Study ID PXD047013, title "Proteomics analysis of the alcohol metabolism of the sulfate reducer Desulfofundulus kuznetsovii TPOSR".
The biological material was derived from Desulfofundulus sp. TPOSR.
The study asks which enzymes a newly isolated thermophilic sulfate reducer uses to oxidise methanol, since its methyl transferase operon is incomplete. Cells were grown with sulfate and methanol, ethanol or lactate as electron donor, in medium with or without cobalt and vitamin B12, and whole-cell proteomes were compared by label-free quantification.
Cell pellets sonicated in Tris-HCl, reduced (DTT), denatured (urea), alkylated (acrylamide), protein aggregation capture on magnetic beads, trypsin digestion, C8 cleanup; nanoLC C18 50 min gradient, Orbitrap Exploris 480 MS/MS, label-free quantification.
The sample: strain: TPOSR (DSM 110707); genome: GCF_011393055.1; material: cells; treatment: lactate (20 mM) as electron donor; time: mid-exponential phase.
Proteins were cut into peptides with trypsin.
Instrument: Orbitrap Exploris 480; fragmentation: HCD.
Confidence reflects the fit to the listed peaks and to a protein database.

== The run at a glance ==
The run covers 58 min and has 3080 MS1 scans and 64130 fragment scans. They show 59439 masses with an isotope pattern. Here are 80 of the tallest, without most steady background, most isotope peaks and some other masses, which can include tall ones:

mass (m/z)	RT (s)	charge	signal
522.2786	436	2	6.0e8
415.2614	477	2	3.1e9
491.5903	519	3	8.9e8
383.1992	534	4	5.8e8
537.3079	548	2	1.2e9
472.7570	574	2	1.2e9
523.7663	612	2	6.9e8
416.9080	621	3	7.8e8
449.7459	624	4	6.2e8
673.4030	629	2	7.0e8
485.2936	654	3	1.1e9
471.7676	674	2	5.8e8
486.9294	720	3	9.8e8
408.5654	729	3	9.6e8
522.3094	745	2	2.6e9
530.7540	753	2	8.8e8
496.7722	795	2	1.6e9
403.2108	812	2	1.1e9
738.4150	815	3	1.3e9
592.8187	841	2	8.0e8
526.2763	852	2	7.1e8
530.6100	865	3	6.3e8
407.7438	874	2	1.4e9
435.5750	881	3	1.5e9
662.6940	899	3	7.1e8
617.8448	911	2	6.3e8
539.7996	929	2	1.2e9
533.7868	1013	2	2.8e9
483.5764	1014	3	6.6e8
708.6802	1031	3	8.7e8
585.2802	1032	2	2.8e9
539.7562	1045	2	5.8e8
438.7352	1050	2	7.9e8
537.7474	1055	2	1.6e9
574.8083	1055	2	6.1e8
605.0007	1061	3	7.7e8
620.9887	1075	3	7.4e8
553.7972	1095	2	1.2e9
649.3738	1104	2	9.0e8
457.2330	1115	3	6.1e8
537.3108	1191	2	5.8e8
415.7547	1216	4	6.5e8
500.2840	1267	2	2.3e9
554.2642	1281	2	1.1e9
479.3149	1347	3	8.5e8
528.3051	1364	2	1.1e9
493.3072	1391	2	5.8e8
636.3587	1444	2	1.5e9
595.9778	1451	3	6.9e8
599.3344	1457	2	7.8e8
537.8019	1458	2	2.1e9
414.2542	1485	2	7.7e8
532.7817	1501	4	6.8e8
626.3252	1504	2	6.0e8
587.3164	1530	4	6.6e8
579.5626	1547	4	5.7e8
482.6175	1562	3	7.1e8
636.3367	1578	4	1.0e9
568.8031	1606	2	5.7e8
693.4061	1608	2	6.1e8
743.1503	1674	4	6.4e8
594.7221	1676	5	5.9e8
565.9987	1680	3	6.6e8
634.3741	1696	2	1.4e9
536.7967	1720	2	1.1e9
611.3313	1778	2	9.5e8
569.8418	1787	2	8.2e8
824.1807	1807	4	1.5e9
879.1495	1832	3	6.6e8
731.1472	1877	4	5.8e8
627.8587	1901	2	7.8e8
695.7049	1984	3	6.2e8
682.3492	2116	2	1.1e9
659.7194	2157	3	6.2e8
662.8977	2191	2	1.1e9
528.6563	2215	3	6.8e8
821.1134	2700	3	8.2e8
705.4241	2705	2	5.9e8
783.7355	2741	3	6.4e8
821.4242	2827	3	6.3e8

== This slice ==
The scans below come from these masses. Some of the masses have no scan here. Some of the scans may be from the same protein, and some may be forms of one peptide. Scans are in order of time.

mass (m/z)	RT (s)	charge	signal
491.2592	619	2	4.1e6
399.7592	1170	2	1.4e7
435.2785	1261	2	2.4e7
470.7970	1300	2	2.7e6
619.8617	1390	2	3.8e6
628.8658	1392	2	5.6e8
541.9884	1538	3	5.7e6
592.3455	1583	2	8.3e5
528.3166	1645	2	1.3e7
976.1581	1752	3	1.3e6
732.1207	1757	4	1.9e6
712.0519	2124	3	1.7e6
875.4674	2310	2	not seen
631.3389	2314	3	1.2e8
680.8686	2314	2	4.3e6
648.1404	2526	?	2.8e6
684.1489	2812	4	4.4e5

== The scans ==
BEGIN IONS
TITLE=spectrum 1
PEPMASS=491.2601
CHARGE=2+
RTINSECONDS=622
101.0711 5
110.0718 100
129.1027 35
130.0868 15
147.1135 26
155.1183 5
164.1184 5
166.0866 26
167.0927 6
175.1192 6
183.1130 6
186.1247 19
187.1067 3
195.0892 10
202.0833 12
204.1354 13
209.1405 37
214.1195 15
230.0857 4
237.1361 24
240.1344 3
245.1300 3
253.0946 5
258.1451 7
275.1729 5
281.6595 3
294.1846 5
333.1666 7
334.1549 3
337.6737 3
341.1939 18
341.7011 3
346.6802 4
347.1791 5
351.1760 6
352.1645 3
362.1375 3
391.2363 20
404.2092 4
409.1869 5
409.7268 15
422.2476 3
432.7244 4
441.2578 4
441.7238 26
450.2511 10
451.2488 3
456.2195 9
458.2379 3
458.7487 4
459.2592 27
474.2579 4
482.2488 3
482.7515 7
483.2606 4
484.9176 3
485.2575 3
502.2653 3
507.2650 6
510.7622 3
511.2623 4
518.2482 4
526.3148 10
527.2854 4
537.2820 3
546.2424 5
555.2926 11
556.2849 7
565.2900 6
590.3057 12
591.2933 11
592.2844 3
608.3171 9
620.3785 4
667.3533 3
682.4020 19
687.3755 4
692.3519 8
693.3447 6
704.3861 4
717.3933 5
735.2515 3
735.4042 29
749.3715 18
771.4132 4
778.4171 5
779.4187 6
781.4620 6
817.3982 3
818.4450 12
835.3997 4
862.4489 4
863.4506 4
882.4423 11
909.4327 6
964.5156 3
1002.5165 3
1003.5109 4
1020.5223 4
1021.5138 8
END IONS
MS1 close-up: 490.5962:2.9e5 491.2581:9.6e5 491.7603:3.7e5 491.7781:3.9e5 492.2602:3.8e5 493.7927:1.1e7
Peaks accounted for:
y1	147.1135
y2	294.1846
y3	391.2363
y5	620.3785
y6	735.4042
y7	882.4423
y7 2+	441.7238
b3	362.1375
b7	835.3997
y1-H2O	129.1027
y1-NH3	130.0868
y6-H2O	717.3933
y7-CH4SO	818.4450
y7-CH4SO 2+	409.7268
y7-H2O 2+	432.7244
b2-CH4SO	183.1130
b5-CH4SO	527.2854
b7-H2O	817.3982
prec-CH4SO 2+	459.2592
prec-H2O 2+	482.2488
prec-NH3 2+	482.7515
Candidate: VM(+15.99)DKTPFK
Est. probability: 0.99

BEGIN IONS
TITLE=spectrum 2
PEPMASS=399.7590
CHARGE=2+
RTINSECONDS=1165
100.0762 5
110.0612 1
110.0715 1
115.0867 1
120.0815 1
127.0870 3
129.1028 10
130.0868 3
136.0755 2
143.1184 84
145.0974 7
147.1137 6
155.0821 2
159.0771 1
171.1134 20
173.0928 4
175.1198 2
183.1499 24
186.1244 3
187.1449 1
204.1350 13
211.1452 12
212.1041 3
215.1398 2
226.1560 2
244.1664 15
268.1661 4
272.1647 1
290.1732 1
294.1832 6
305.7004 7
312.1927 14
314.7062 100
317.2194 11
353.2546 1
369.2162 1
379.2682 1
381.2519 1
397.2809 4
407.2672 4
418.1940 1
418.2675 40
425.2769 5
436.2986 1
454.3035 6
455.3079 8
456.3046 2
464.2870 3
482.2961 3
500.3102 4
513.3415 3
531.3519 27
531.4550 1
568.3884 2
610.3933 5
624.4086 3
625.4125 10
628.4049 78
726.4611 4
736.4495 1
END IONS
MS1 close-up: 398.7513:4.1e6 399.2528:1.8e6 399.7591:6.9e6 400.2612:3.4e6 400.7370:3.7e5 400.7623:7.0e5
Peaks accounted for:
y1	147.1137
y2	204.1350
y3	317.2194
y4	418.2675
y5	531.3519
y6	628.4049
y6 2+	314.7062
b2	171.1134
b3	268.1661
b4	381.2519
b5	482.2961
y1-H2O	129.1028
y1-NH3	130.0868
y2-H2O	186.1244
y5-H2O	513.3415
y6-H2O	610.3933
y6-H2O 2+	305.7004
b5-H2O	464.2870
a2	143.1184
a4	353.2546
a5	454.3035
internal-PL-CO	183.1499
internal-LT-CO	187.1449
internal-PL	211.1452
internal-LT	215.1398
internal-PLT-H2O	294.1832
internal-PLT	312.1927
internal-PLTL	425.2769
Candidate: AVPLTLGK
Est. probability: 0.99

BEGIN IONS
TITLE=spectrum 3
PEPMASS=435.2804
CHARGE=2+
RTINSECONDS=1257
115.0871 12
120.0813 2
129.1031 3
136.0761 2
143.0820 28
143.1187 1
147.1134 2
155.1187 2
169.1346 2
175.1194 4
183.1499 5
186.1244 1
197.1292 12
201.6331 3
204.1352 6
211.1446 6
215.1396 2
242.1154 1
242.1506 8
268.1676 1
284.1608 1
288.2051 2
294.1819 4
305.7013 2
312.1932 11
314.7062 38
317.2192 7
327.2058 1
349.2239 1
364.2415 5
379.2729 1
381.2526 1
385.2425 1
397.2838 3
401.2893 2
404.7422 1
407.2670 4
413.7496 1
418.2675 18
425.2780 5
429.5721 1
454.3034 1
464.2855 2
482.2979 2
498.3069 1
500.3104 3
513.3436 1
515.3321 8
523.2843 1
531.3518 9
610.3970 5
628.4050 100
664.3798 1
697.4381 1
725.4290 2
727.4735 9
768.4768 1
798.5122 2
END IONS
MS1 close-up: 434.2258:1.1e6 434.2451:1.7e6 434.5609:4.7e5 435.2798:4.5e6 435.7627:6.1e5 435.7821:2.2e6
Compared with scan 2, this peptide measures about 71.04 Da heavier. Shared peaks include scan 2's y1, y2, y3, y4, y5, y6 and y6 2+. Shifted by that mass: scan 2's b2 to 242.1506 (b3 here).
Peaks accounted for:
y1	147.1134
y2	204.1352
y3	317.2192
y4	418.2675
y5	531.3518
y6	628.4050
y6 2+	314.7062
y7	727.4735
y7 2+	364.2415
y8	798.5122
b2	143.0820
b3	242.1506
y1-H2O	129.1031
y2-H2O	186.1244
y5-H2O	513.3436
y6-H2O	610.3970
y6-H2O 2+	305.7013
a2	115.0871
internal-VP-CO	169.1346
internal-PL-CO	183.1499
internal-VP	197.1292
internal-PL	211.1446
internal-LT	215.1396
internal-AVP	268.1676
internal-PLT-H2O	294.1819
internal-PLT	312.1932
internal-AVPL	381.2526
internal-PLTL	425.2780
internal-PLTLG	482.2979
Candidate: AAVPLTLGK
Est. probability: 0.99

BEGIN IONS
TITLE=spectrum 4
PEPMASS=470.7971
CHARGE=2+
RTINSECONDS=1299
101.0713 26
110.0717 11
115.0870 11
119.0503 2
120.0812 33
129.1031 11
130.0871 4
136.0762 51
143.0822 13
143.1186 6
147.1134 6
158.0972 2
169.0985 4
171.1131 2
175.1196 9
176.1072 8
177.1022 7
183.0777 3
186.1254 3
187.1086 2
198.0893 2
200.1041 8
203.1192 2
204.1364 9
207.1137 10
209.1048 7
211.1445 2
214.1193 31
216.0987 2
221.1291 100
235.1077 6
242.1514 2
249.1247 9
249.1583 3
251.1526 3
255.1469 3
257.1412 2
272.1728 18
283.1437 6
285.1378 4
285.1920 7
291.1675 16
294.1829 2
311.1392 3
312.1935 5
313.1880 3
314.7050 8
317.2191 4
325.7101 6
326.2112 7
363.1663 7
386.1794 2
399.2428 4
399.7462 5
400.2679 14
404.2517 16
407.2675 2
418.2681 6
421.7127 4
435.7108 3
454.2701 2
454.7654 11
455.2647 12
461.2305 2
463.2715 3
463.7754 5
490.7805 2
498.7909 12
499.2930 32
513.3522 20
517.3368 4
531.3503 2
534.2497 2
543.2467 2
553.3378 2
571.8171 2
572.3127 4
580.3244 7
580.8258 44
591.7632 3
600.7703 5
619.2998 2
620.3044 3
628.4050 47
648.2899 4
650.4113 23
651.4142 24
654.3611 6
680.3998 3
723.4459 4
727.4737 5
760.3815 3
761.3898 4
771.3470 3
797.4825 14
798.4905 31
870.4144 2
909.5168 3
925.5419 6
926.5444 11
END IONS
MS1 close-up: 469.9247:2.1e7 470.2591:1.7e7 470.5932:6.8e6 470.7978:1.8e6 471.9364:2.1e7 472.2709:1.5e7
Compared with scan 3, the neutral mass is about 71.03 Da heavier. The peaks in common include that scan's y1, y2, y3, y4, y5, y6, y6 2+ and y7. Moved by the same mass: that scan's b3 to 313.1880 (b4 here).
Peaks accounted for:
y1	147.1134
y2	204.1364
y3	317.2191
y4	418.2681
y5	531.3503
y6	628.4050
y6 2+	314.7050
y7	727.4737
b2	143.0822
b3	214.1193
b4	313.1880
y1-H2O	129.1031
y1-NH3	130.0871
y2-NH3	187.1086
a2	115.0870
a3	186.1254
a4	285.1920
Candidate: AAAVPLTLGK
Est. probability: 0.99

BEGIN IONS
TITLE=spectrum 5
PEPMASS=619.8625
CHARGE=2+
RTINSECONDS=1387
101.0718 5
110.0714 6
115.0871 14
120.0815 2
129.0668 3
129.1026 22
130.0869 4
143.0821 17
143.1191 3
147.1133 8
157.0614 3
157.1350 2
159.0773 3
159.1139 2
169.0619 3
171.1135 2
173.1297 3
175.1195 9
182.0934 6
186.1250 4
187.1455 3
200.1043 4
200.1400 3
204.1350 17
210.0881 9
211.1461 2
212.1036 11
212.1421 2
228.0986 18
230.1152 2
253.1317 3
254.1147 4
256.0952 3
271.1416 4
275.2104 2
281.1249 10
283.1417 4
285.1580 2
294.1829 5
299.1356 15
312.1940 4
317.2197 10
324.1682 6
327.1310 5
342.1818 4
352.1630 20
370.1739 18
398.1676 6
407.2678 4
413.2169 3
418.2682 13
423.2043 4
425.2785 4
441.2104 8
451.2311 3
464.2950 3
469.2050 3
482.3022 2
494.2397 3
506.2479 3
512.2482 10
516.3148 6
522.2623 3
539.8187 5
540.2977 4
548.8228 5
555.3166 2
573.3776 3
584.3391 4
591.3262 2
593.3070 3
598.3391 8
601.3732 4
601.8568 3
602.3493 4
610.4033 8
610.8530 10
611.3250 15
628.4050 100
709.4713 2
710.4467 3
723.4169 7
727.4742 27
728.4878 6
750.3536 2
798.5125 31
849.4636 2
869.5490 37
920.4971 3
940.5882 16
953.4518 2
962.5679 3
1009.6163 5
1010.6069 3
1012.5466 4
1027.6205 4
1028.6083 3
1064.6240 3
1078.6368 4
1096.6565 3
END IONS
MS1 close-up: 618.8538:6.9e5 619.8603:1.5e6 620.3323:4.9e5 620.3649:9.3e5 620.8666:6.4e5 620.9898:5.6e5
Relative to scan 4, this peptide measures about 298.13 Da heavier. Shared peaks include that scan's b2, y1, y2, y3, y4, y6 and y7. Moved by the same mass: that scan's b3 to 512.2482 (b7 here).
Peaks accounted for:
y1	147.1133
y2	204.1350
y3	317.2197
y4	418.2682
y6	628.4050
y7	727.4742
y8	798.5125
y9	869.5490
y10	940.5882
y11	1009.6163
y12 2+	548.8228
y13 2+	584.3391
b2	143.0821
b3	230.1152
b4	299.1356
b5	370.1739
b6	441.2104
b7	512.2482
y1-H2O	129.1026
y1-NH3	130.0869
y2-H2O	186.1250
y7-NH3	710.4467
y12-H2O	1078.6368
y12-H2O 2+	539.8187
b3-H2O	212.1036
b4-H2O	281.1249
b5-H2O	352.1630
b6-H2O	423.2043
b7-H2O	494.2397
b8-H2O	593.3070
a2	115.0871
a4	271.1416
a6	413.2169
prec-H2O 2+	610.8530
internal-SS(-18.01)-CO	129.0668
internal-AV-CO	143.1191
internal-SS(-18.01)	157.0614
internal-AS	159.0773
internal-AV	171.1135
internal-ASS(-18.01)-H2O	210.0881
internal-PL	211.1461
internal-ASS(-18.01)	228.0986
internal-S(-18.01)AAA	283.1417
internal-PLT-H2O	294.1829
internal-PLT	312.1940
internal-PLTL	425.2785
internal-PLTLG	482.3022
Candidate: AASS(-18.01)AAAVPLTLGK
Est. probability: 0.60
Alternative assignments: AAS(-18.01)SAAAVPLTLGK (prob. 0.30)
These differ only in where the modification sits.

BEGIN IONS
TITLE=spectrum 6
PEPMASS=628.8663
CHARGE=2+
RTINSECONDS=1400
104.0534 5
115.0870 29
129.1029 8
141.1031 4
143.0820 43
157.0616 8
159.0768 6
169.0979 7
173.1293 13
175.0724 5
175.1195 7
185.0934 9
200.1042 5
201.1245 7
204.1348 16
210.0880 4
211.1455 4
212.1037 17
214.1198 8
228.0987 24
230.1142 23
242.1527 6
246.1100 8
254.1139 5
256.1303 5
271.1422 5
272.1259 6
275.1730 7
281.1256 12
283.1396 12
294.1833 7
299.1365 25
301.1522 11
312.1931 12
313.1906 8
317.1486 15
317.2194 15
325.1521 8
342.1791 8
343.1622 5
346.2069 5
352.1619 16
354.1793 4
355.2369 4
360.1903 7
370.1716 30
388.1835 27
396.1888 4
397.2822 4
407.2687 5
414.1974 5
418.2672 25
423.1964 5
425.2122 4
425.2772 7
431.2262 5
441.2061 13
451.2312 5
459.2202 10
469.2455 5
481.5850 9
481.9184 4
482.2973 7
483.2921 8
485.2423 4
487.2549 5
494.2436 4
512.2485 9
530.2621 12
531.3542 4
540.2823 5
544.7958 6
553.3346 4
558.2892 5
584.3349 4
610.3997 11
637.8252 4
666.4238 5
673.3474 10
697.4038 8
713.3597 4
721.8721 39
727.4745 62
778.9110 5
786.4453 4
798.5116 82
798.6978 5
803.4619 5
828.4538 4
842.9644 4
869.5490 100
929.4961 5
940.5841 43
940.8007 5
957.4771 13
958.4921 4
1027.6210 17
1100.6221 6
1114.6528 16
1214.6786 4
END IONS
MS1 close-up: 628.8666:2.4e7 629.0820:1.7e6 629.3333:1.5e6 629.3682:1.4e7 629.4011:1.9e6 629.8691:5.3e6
Relative to scan 4, the neutral mass is about 316.14 Da heavier. Recurring here: that scan's b2, y2, y3, y4, y5 and y7. Shifted by that mass: that scan's b3 to 530.2621 (b7 here).
Peaks accounted for:
y2	204.1348
y3	317.2194
y4	418.2672
y5	531.3542
y7	727.4745
y8	798.5116
y9	869.5490
y10	940.5841
y11	1027.6210
y12	1114.6528
b2	143.0820
b3	230.1142
b4	317.1486
b5	388.1835
b6	459.2202
b7	530.2621
y1-H2O	129.1029
y6-H2O	610.3997
y7-H2O 2+	355.2369
b3-H2O	212.1037
b4-H2O	299.1365
b5-H2O	370.1716
b6-H2O	441.2061
b7-H2O	512.2485
a2	115.0870
a5	360.1903
a6	431.2262
internal-SS-H2O	157.0616
internal-AS	159.0768
internal-SS	175.0724
internal-PL	211.1455
internal-AAA	214.1198
internal-ASS-H2O	228.0987
internal-AAV	242.1527
internal-ASS	246.1100
internal-PLT-H2O	294.1833
internal-SAAA	301.1522
internal-PLT	312.1931
internal-AAAV	313.1906
internal-PLTL	425.2772
internal-PLTLG	482.2973
Candidate: AASSAAAVPLTLGK
Est. probability: 0.99

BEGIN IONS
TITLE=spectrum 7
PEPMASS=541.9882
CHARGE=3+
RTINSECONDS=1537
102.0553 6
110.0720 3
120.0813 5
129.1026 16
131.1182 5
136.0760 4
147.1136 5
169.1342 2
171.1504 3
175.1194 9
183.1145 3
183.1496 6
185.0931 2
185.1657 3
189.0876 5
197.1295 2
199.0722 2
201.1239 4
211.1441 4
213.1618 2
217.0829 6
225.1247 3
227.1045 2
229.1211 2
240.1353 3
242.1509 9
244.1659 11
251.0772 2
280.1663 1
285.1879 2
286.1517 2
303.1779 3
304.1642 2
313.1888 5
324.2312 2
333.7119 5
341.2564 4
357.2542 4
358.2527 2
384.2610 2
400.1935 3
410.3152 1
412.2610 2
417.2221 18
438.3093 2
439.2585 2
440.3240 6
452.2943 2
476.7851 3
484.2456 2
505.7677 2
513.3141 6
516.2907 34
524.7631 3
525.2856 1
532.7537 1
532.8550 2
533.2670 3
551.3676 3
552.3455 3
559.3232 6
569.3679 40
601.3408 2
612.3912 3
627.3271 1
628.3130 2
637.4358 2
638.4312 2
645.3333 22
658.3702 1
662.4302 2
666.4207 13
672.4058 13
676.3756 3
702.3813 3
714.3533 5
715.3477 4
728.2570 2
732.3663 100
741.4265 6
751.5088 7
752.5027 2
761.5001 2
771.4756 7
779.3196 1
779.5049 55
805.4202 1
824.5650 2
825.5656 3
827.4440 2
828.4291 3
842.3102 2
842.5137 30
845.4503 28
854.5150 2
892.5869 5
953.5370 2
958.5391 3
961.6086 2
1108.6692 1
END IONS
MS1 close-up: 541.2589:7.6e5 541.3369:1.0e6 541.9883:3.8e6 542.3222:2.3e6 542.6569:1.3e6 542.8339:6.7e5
Peaks accounted for:
y1	175.1194
y2	303.1779
y3	417.2221
y4	516.2907
y5	645.3333
y6	732.3663
y7	845.4503
y8	958.5391
b3	341.2564
b4	440.3240
b5	569.3679
b5 2+	285.1879
b6	666.4207
b6 2+	333.7119
b7	779.5049
b8	892.5869
b10	1108.6692
y2-NH3	286.1517
y3-NH3	400.1935
y5-H2O	627.3271
y5-NH3	628.3130
y6-H2O	714.3533
y7-H2O	827.4440
y7-NH3	828.4291
b2-NH3	211.1441
b3-NH3	324.2312
b5-NH3	552.3455
b7-H2O	761.5001
b9-H2O	961.6086
a7	751.5088
internal-IS-H2O	183.1145
internal-VI-CO	185.1657
internal-SE-CO	189.0876
internal-SE-H2O	199.0722
internal-IS	201.1239
internal-VI	213.1618
internal-SE	217.0829
internal-EP	227.1045
internal-VE	229.1211
internal-IVEP	439.2585
imm(E)	102.0553
Candidate: KVIVEPLISEVNQR
Est. probability: 0.99

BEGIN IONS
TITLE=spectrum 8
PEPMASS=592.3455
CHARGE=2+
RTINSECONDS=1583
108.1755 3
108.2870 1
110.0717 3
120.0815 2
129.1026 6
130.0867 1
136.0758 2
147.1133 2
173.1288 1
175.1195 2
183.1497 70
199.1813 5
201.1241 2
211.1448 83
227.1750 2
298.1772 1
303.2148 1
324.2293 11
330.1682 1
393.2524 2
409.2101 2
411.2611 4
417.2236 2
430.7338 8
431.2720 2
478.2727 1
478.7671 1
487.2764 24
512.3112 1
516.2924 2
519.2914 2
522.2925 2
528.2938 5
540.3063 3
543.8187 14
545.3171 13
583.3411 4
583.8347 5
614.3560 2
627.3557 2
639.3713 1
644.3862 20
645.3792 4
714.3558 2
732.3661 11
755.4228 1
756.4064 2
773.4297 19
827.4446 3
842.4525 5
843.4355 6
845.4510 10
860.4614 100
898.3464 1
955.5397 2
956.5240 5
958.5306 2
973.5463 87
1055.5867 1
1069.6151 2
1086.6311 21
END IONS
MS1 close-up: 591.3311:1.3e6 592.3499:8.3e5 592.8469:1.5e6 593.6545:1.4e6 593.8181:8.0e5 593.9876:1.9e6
Peaks accounted for:
y1	147.1133
y2	303.2148
y3	431.2720
y4	545.3171
y5	644.3862
y6	773.4297
y7	860.4614
y7 2+	430.7338
y8	973.5463
y8 2+	487.2764
y9	1086.6311
y9 2+	543.8187
b2	211.1448
b3	324.2293
b4	411.2611
b5	540.3063
b6	639.3713
b9 2+	519.2914
y1-H2O	129.1026
y1-NH3	130.0867
y4-NH3	528.2938
y5-NH3	627.3557
y6-H2O	755.4228
y6-NH3	756.4064
y7-H2O	842.4525
y7-NH3	843.4355
y8-H2O	955.5397
y8-NH3	956.5240
y8-H2O 2+	478.2727
y8-NH3 2+	478.7671
b4-H2O	393.2524
b5-H2O	522.2925
a2	183.1497
a5	512.3112
prec-H2O 2+	583.3411
prec-NH3 2+	583.8347
internal-IS-CO	173.1288
internal-LI-CO	199.1813
internal-IS	201.1241
internal-LI	227.1750
internal-ISE	330.1682
Candidate: PLISEVNQRK
Est. probability: 0.99

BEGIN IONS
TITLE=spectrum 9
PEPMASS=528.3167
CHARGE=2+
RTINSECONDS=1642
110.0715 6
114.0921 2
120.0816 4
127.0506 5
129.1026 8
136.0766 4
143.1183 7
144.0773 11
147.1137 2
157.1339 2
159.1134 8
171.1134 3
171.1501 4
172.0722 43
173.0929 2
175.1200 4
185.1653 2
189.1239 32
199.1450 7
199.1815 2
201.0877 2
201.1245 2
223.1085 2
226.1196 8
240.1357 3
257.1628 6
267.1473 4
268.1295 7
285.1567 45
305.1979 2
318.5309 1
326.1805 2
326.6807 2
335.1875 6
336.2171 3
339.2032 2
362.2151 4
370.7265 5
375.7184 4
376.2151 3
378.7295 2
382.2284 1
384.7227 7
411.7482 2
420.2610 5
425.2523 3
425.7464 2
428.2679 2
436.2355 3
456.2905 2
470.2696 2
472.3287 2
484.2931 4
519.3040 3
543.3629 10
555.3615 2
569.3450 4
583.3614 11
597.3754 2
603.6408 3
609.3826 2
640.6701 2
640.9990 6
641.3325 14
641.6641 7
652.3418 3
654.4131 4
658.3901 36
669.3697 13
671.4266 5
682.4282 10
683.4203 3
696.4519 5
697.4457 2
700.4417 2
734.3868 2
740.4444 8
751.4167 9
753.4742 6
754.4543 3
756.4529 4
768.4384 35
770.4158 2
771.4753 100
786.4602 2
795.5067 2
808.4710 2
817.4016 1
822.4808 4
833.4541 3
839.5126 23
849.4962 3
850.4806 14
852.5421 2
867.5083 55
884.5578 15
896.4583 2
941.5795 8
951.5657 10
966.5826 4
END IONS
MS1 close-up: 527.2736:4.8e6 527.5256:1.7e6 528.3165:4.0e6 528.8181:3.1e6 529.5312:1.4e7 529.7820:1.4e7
Peaks accounted for:
y2	189.1239
y5	543.3629
y6	658.3901
y7	771.4753
y8	884.5578
y9	941.5795
b2	172.0722
b3	285.1567
b6	669.3697
b6 2+	335.1875
b7	768.4384
b7 2+	384.7227
b8	867.5083
b9	966.5826
y2-H2O	171.1134
y7-NH3	754.4543
b3-H2O	267.1473
b3-NH3	268.1295
b6-NH3	652.3418
b6-H2O 2+	326.1805
b7-NH3	751.4167
b7-H2O 2+	375.7184
b8-H2O	849.4962
b8-NH3	850.4806
b8-H2O 2+	425.2523
b8-NH3 2+	425.7464
a2	144.0773
a3	257.1628
a7	740.4444
a8	839.5126
internal-VV-CO	171.1501
internal-VV	199.1450
Candidate: NGLIDRVVVA
Est. probability: 0.99

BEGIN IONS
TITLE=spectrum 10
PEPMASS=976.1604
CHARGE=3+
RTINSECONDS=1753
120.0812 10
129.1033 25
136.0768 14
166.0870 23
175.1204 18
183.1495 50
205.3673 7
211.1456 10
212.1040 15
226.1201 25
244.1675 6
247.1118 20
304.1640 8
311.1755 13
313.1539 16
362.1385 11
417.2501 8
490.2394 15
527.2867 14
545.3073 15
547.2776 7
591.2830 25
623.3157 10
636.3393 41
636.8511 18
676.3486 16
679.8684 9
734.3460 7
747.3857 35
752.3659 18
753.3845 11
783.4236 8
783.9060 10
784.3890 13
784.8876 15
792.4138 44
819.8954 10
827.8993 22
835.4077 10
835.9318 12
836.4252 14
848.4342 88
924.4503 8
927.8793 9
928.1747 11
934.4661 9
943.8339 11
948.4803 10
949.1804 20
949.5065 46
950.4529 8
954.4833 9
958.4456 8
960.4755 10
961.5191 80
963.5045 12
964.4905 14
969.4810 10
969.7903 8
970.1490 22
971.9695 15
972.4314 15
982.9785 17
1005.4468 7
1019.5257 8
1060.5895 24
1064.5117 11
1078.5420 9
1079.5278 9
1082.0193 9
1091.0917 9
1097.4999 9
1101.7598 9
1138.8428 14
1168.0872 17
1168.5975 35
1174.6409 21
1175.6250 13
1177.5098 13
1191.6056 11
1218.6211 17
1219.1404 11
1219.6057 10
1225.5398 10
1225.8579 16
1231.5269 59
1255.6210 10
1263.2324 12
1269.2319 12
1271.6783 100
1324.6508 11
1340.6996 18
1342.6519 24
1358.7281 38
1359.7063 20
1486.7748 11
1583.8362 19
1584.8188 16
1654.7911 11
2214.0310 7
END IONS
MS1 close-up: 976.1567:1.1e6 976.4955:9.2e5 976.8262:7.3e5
Peaks accounted for:
y1	175.1204
y2	304.1640
y3	417.2501
y4	545.3073
y5	676.3486
y6	747.3857
y7	848.4342
y8	961.5191
y9	1060.5895
y10	1174.6409
y11	1271.6783
y11 2+	636.3393
y12	1358.7281
y12 2+	679.8684
y13	1486.7748
y14	1583.8362
y14 2+	792.4138
y15 2+	835.9318
y20 2+	1168.0872
y21 2+	1218.6211
b2	247.1118
b3	362.1385
b4	490.2394
b5	591.2830
b7	835.4077
b8	963.5045
b10	1255.6210
b11	1342.6519
b13 2+	784.3890
b14	1654.7911
b14 2+	827.8993
b17 2+	982.9785
y4-H2O	527.2867
y12-H2O	1340.6996
y14-H2O 2+	783.4236
y14-NH3 2+	783.9060
b10-CH4SO	1191.6056
b11-H2O	1324.6508
b16-H2O 2+	924.4503
prec-NH3 3+	970.1490
internal-PN	212.1040
internal-PQ	226.1201
internal-PNV	311.1755
internal-SPQ	313.1539
internal-PQSPNV	623.3157
internal-PFKEYS	752.3659
imm(F)	120.0812
imm(Y)	136.0768
b13 2+ iso1	784.8876
y20 2+ iso1	1168.5975
Candidate: VM(+15.99)DKTPFKEYSPQSPNVITAMQLER picked at isotope +1
Est. probability: 0.99

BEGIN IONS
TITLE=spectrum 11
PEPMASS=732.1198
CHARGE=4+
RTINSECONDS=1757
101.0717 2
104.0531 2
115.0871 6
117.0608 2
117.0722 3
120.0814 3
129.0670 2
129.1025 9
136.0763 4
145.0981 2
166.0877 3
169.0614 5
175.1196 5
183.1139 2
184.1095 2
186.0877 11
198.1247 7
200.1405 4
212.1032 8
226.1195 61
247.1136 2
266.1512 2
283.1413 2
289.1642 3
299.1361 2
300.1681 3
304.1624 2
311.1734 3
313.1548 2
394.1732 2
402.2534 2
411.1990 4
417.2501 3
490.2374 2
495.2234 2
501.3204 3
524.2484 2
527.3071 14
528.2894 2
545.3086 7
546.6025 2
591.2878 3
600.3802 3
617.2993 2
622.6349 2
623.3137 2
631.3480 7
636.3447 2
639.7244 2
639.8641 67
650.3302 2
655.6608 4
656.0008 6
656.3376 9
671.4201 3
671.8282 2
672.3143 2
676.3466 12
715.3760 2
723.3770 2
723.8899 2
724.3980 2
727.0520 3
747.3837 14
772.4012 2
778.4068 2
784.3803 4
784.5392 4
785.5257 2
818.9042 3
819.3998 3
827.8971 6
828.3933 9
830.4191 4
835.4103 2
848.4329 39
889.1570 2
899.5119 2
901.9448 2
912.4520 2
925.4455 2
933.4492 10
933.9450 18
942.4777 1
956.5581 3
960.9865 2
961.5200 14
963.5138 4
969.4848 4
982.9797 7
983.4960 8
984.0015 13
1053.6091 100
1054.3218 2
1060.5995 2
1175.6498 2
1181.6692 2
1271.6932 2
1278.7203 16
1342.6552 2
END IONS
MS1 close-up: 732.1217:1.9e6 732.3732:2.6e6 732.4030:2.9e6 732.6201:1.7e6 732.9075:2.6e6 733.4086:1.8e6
Peaks accounted for:
y1	175.1196
y2	304.1624
y3	417.2501
y4	545.3086
y5	676.3466
y6	747.3837
y7	848.4329
y8	961.5200
y9	1060.5995
y11	1271.6932
y11 2+	636.3447
b2	247.1136
b4	490.2374
b5	591.2878
b7	835.4103
b8	963.5138
b11	1342.6552
b11 2+	671.8282
b13 2+	784.3803
b14 2+	827.8971
b16 2+	933.4492
b16 3+	622.6349
b17 2+	982.9797
b17 3+	655.6608
y4-H2O	527.3071
y4-NH3	528.2894
y7-H2O	830.4191
b2-CH4SO	183.1139
b8-CH4SO	899.5119
b14-H2O 2+	818.9042
b14-NH3 2+	819.3998
internal-SPN	299.1361
internal-PNV	311.1734
internal-SPQ	313.1548
internal-PQSPN	524.2484
imm(Q)	101.0717
imm(M)	104.0531
imm(F)	120.0814
imm(Y)	136.0763
b17 3+ iso1	656.0008
b17 3+ iso2	656.3376
b14 2+ iso1	828.3933
b16 2+ iso1	933.9450
Candidate: VM(+15.99)DKTPFKEYSPQSPNVITAMQLER
Est. probability: 0.99

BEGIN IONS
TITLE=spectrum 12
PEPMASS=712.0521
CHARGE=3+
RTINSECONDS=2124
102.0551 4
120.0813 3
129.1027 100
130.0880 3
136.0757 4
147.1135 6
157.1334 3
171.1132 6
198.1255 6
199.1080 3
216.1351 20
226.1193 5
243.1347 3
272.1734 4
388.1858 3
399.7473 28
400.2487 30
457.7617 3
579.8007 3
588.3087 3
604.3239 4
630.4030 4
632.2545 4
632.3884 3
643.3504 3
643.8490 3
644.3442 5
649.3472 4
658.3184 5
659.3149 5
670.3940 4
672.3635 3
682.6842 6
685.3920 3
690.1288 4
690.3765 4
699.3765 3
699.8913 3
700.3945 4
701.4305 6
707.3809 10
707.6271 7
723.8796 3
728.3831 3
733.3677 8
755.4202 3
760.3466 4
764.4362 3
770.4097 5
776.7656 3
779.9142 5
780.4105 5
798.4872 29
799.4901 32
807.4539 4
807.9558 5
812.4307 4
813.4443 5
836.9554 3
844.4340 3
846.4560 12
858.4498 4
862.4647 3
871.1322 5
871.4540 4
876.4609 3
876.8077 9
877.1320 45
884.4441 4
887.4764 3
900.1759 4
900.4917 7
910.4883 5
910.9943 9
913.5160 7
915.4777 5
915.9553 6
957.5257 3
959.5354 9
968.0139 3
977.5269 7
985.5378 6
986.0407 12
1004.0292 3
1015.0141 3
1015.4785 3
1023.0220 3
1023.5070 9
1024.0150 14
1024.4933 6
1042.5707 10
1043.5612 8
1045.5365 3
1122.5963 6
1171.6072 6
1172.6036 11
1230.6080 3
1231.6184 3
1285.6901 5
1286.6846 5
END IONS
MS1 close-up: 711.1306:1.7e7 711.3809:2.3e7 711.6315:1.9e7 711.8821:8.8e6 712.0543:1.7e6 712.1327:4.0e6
Peaks accounted for:
y5	604.3239
y6	733.3677
y7	846.4560
y8	959.5354
y9	1122.5963
y17 2+	968.0139
b8	770.4097
b9	884.4441
b11 2+	588.3087
b11-NH3 2+	579.8007
b16-NH3 2+	858.4498
imm(E)	102.0551
imm(Y)	136.0757
Candidate: KAVEDGGLNKYLLEMANIR
Est. probability: 0.90

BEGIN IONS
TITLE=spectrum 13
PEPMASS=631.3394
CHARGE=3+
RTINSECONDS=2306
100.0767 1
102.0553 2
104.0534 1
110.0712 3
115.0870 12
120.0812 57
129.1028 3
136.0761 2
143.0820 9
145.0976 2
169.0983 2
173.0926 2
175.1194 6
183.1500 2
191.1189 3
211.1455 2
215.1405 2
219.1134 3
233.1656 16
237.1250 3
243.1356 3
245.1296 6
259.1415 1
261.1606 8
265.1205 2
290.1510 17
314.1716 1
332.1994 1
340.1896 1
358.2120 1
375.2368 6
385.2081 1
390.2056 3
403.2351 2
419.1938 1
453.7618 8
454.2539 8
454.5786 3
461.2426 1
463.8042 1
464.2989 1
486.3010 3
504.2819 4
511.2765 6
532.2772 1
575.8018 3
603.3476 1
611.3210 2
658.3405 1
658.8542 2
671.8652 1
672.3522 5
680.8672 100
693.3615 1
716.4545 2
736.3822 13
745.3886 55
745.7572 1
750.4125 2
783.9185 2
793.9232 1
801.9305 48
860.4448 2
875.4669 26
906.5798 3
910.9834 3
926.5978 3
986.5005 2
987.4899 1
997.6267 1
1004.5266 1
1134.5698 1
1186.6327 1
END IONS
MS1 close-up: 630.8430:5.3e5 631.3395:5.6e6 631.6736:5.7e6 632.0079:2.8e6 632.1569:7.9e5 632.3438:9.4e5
Peaks accounted for:
y1	175.1194
y3	375.2368
y4	504.2819
y5	603.3476
y6	750.4125
y7 2+	453.7618
y8 2+	511.2765
y9 2+	575.8018
y11 2+	680.8672
y12 2+	745.3886
y13 2+	801.9305
y14 2+	875.4669
y15 2+	910.9834
b2	143.0820
b3	290.1510
b4	403.2351
b5	532.2772
y2-NH3	259.1415
y3-NH3	358.2120
y8-NH3	1004.5266
y11-H2O 2+	671.8652
y11-NH3 2+	672.3522
y12-H2O 2+	736.3822
b6-H2O	611.3210
a2	115.0870
internal-PL-CO	183.1500
internal-AF-CO	191.1189
internal-PL	211.1455
internal-LE-CO	215.1405
internal-AF	219.1134
internal-FL-CO	233.1656
internal-LE	243.1356
internal-FL	261.1606
internal-AFL	332.1994
internal-LEP	340.1896
internal-FLE	390.2056
internal-AFLE	461.2426
imm(E)	102.0553
imm(F)	120.0812
Candidate: AAFLEPLEDRFVEVTR
Est. probability: 0.99

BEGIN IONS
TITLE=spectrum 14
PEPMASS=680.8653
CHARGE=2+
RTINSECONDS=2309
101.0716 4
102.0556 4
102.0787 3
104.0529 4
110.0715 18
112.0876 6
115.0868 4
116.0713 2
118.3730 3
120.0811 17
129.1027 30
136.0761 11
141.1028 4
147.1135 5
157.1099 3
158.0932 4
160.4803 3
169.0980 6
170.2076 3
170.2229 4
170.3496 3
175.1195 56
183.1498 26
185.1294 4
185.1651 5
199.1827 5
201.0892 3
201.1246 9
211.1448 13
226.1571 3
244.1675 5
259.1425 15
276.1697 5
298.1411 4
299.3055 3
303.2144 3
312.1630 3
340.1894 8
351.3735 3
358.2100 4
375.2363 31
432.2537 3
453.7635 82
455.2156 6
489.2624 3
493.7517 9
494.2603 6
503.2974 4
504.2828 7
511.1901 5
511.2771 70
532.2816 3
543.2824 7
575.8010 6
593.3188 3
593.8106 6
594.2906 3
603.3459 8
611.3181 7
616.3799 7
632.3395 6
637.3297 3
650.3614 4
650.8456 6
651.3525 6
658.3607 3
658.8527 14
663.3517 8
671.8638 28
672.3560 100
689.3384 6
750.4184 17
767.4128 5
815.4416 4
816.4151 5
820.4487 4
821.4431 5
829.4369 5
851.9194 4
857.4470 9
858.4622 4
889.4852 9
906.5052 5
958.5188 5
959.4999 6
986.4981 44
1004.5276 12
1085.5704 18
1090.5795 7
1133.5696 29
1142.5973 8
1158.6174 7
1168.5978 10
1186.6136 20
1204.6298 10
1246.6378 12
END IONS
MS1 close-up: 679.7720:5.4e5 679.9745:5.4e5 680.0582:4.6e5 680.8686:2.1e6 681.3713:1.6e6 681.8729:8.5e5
Compared with scan 13, the neutral mass is about 531.28 Da lighter. The two peak together, so the shorter may have broken off the longer in the ion source. The peaks in common include scan 13's y1, y3, y4, y5, y6, y7 2+, y8 2+ and y9 2+.
Peaks accounted for:
y1	175.1195
y2	276.1697
y3	375.2363
y4	504.2828
y5	603.3459
y6	750.4184
y7 2+	453.7635
y8 2+	511.2771
y9 2+	575.8010
y10 2+	632.3395
b2	211.1448
b3	340.1894
b4	455.2156
b5	611.3181
b7	857.4470
b8	986.4981
b8 2+	493.7517
b9	1085.5704
b9 2+	543.2824
b10	1186.6136
b10 2+	593.8106
y1-H2O	157.1099
y1-NH3	158.0932
y2-NH3	259.1425
y3-NH3	358.2100
y7-NH3	889.4852
y8-NH3	1004.5276
y9-NH3	1133.5696
y10-NH3	1246.6378
b5-NH3	594.2906
b10-H2O	1168.5978
a2	183.1498
a10	1158.6174
prec-H2O 2+	671.8638
prec-NH3 2+	672.3560
internal-VT	201.1246
imm(E)	102.0556
imm(R-NH3)	112.0876
imm(F)	120.0811
Candidate: PLEDRFVEVTR
Est. probability: 0.99

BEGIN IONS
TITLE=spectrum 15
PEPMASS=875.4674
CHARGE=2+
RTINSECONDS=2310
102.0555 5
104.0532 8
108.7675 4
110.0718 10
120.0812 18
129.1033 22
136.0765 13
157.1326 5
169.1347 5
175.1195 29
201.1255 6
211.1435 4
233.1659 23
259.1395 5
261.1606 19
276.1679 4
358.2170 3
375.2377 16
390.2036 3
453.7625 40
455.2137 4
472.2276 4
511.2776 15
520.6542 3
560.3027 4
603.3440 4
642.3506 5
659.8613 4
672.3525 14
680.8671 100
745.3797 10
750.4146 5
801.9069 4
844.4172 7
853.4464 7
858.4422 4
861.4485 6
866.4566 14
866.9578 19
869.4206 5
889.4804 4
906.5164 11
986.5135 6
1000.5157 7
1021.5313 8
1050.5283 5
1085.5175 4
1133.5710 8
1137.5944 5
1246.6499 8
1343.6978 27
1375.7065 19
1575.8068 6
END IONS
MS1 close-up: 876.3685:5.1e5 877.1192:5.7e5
Compared with scan 13, the neutral mass is about 142.08 Da lighter. The peaks in common include scan 13's y1, y3, y5, y6, y7 2+, y8 2+, y11 2+ and y12 2+. Shifted by that mass: that scan's b4 to 261.1606 (b2 here), b5 to 390.2036 (b3 here).
Peaks accounted for:
y1	175.1195
y2	276.1679
y3	375.2377
y5	603.3440
y6	750.4146
y7	906.5164
y7 2+	453.7625
y8	1021.5313
y8 2+	511.2776
y11 2+	680.8671
y12 2+	745.3797
b2	261.1606
b3	390.2036
b7	844.4172
b8	1000.5157
b10	1246.6499
b11	1375.7065
b13	1575.8068
y2-NH3	259.1395
y7-NH3	889.4804
y9-NH3	1133.5710
y11-NH3	1343.6978
y11-NH3 2+	672.3525
a2	233.1659
prec-H2O 2+	866.4566
prec-NH3 2+	866.9578
internal-VT	201.1255
internal-PL	211.1435
internal-PLED	455.2137
imm(E)	102.0555
imm(F)	120.0812
Candidate: FLEPLEDRFVEVTR
Est. probability: 0.99

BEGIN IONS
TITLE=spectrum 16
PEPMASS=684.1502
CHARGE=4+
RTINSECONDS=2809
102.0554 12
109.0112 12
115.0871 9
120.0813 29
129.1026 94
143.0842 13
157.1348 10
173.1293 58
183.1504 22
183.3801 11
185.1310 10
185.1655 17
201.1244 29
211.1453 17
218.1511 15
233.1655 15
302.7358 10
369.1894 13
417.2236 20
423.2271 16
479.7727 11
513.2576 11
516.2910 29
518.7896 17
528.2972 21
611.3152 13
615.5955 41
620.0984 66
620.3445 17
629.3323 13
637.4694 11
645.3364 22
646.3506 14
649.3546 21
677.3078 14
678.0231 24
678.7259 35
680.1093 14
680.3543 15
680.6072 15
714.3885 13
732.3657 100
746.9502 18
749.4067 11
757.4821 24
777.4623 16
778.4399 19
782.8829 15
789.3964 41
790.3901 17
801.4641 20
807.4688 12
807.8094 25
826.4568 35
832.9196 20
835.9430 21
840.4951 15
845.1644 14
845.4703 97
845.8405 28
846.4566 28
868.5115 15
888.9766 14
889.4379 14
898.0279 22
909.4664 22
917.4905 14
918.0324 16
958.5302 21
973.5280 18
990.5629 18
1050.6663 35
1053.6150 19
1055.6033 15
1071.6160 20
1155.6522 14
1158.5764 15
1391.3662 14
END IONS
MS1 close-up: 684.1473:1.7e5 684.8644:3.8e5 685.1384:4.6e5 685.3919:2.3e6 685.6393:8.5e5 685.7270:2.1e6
Relative to scan 7, the neutral mass is about 1109.63 Da heavier. Recurring here: scan 7's y3, y4, y5, y6 and y8.
Peaks accounted for:
y3	417.2236
y4	516.2910
y5	645.3364
y6	732.3657
y7 2+	423.2271
y8	958.5302
y8 2+	479.7727
y9	1055.6033
y9 2+	528.2972
b2	143.0842
b8	629.3323
b12	1053.6150
b8-H2O	611.3152
a2	115.0871
imm(E)	102.0554
Candidate: AASSAAAVPLTLGKVIVEPLISEVNQR
Est. probability: 0.90
Further peaks fit a co-eluting peptide: RPDGSYIKFDENAAVIIKDDKSPR (4+, m/z 684.36): b3 369.1894, b7 789.3964, b8 917.4905, y9 1071.6160

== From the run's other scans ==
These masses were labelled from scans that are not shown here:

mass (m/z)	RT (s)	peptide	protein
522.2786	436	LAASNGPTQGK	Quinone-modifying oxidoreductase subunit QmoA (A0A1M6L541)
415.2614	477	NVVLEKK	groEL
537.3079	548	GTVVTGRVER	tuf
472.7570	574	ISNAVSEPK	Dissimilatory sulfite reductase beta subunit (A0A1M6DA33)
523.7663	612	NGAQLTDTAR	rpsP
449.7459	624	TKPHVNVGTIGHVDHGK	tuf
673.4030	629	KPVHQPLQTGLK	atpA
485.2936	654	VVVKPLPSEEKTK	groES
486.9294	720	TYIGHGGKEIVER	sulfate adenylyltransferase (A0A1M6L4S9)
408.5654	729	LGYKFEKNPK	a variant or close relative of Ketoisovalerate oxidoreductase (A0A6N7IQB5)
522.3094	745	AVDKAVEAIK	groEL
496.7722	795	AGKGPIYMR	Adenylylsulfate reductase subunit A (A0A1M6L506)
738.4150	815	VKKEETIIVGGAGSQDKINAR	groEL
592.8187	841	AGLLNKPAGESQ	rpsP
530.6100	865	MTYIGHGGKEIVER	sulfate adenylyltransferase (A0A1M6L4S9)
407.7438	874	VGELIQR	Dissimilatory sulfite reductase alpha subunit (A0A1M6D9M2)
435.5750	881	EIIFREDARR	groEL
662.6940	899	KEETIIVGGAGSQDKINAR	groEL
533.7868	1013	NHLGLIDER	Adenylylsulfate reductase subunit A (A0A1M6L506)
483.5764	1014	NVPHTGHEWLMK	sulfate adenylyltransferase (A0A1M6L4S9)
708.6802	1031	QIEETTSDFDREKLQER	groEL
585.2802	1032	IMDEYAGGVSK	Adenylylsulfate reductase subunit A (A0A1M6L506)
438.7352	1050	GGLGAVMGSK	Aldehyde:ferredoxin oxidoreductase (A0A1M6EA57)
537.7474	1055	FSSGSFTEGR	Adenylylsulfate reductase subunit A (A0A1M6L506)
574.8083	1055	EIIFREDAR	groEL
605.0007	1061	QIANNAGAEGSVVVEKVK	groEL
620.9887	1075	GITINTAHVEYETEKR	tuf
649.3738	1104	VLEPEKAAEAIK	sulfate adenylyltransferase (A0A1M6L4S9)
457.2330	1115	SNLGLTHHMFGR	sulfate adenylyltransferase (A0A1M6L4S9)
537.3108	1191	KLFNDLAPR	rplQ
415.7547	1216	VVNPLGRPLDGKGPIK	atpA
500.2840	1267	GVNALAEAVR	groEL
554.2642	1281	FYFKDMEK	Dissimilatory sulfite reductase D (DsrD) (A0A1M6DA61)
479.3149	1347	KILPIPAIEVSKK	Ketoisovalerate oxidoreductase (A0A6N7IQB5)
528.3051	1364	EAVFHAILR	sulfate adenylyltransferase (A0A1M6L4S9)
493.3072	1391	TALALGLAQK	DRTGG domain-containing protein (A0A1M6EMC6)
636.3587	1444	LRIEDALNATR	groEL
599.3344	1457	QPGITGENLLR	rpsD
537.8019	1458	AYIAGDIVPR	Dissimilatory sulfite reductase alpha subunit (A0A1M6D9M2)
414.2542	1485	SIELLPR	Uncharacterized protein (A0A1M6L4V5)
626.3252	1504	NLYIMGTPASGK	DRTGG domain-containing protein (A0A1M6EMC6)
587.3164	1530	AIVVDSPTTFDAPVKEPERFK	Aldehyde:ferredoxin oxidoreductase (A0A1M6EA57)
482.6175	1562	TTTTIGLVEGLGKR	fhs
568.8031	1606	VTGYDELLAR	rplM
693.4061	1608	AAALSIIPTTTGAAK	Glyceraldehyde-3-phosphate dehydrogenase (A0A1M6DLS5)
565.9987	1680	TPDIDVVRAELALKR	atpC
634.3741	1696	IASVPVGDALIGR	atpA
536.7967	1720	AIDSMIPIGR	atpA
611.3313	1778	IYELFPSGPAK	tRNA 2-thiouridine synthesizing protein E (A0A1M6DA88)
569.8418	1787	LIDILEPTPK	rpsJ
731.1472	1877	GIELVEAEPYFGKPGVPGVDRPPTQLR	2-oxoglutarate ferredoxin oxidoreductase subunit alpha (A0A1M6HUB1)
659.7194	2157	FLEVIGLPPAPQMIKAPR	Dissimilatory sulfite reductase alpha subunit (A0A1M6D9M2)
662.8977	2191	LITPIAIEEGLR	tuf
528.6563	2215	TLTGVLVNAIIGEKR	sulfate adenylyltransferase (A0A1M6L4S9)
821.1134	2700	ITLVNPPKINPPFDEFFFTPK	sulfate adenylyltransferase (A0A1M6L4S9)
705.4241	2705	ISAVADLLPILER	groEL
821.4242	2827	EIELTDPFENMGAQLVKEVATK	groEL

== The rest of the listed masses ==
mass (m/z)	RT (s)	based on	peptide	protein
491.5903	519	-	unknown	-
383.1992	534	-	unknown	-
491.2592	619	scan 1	VM(+15.99)DKTPFK	a variant or close relative of 4Fe-4S dicluster domain-containing protein (A0A6N7ISM0)
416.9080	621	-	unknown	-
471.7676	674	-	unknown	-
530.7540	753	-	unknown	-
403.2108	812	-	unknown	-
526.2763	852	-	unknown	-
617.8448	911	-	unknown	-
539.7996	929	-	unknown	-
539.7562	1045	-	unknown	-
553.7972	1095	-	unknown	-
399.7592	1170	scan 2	AVPLTLGK	a variant or close relative of 4Fe-4S dicluster domain-containing protein (A0A6N7ISM0)
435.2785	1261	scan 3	AAVPLTLGK	a variant or close relative of 4Fe-4S dicluster domain-containing protein (A0A6N7ISM0)
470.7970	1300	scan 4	AAAVPLTLGK	a variant or close relative of 4Fe-4S dicluster domain-containing protein (A0A6N7ISM0)
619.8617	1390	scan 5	AASS(-18.01)AAAVPLTLGK (site uncertain)	a variant or close relative of 4Fe-4S dicluster domain-containing protein (A0A6N7ISM0)
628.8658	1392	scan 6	AASSAAAVPLTLGK	a variant or close relative of 4Fe-4S dicluster domain-containing protein (A0A6N7ISM0)
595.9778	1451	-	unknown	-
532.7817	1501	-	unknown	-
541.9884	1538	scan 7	KVIVEPLISEVNQR	a variant or close relative of 4Fe-4S dicluster domain-containing protein (A0A6N7ISM0)
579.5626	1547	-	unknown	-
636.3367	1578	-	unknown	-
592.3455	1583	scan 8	PLISEVNQRK	a variant or close relative of 4Fe-4S dicluster domain-containing protein (A0A6N7ISM0)
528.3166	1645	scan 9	NGLIDRVVVA	4Fe-4S dicluster domain-containing protein (A0A6N7ISM0)
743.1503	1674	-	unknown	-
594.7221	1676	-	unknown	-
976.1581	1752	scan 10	VM(+15.99)DKTPFKEYSPQSPNVITAMQLER picked at isotope +1	a variant or close relative of 4Fe-4S dicluster domain-containing protein (A0A6N7ISM0)
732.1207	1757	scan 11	VM(+15.99)DKTPFKEYSPQSPNVITAMQLER	a variant or close relative of 4Fe-4S dicluster domain-containing protein (A0A6N7ISM0)
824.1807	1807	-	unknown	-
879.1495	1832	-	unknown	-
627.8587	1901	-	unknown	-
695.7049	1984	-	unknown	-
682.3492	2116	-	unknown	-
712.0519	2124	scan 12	KAVEDGGLNKYLLEMANIR	4Fe-4S dicluster domain-containing protein (A0A6N7ISM0)
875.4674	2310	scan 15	FLEPLEDRFVEVTR	a variant or close relative of 4Fe-4S dicluster domain-containing protein (A0A6N7ISM0)
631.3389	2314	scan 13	AAFLEPLEDRFVEVTR	a variant or close relative of 4Fe-4S dicluster domain-containing protein (A0A6N7ISM0)
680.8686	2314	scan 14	PLEDRFVEVTR	a variant or close relative of 4Fe-4S dicluster domain-containing protein (A0A6N7ISM0)
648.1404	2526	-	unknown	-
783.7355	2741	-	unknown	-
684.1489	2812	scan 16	AASSAAAVPLTLGKVIVEPLISEVNQR	a variant or close relative of 4Fe-4S dicluster domain-containing protein (A0A6N7ISM0)

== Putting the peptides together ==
- Scans 1, 2, 3, 4, 5, 6, 7, 8, 9, 10, 11, 12, 13, 14, 15 and 16: 14 peptides of 4Fe-4S dicluster domain-containing protein (GFC01_12465, A0A6N7ISM0, Desulfofundulus thermobenzoicus) or of its close relatives.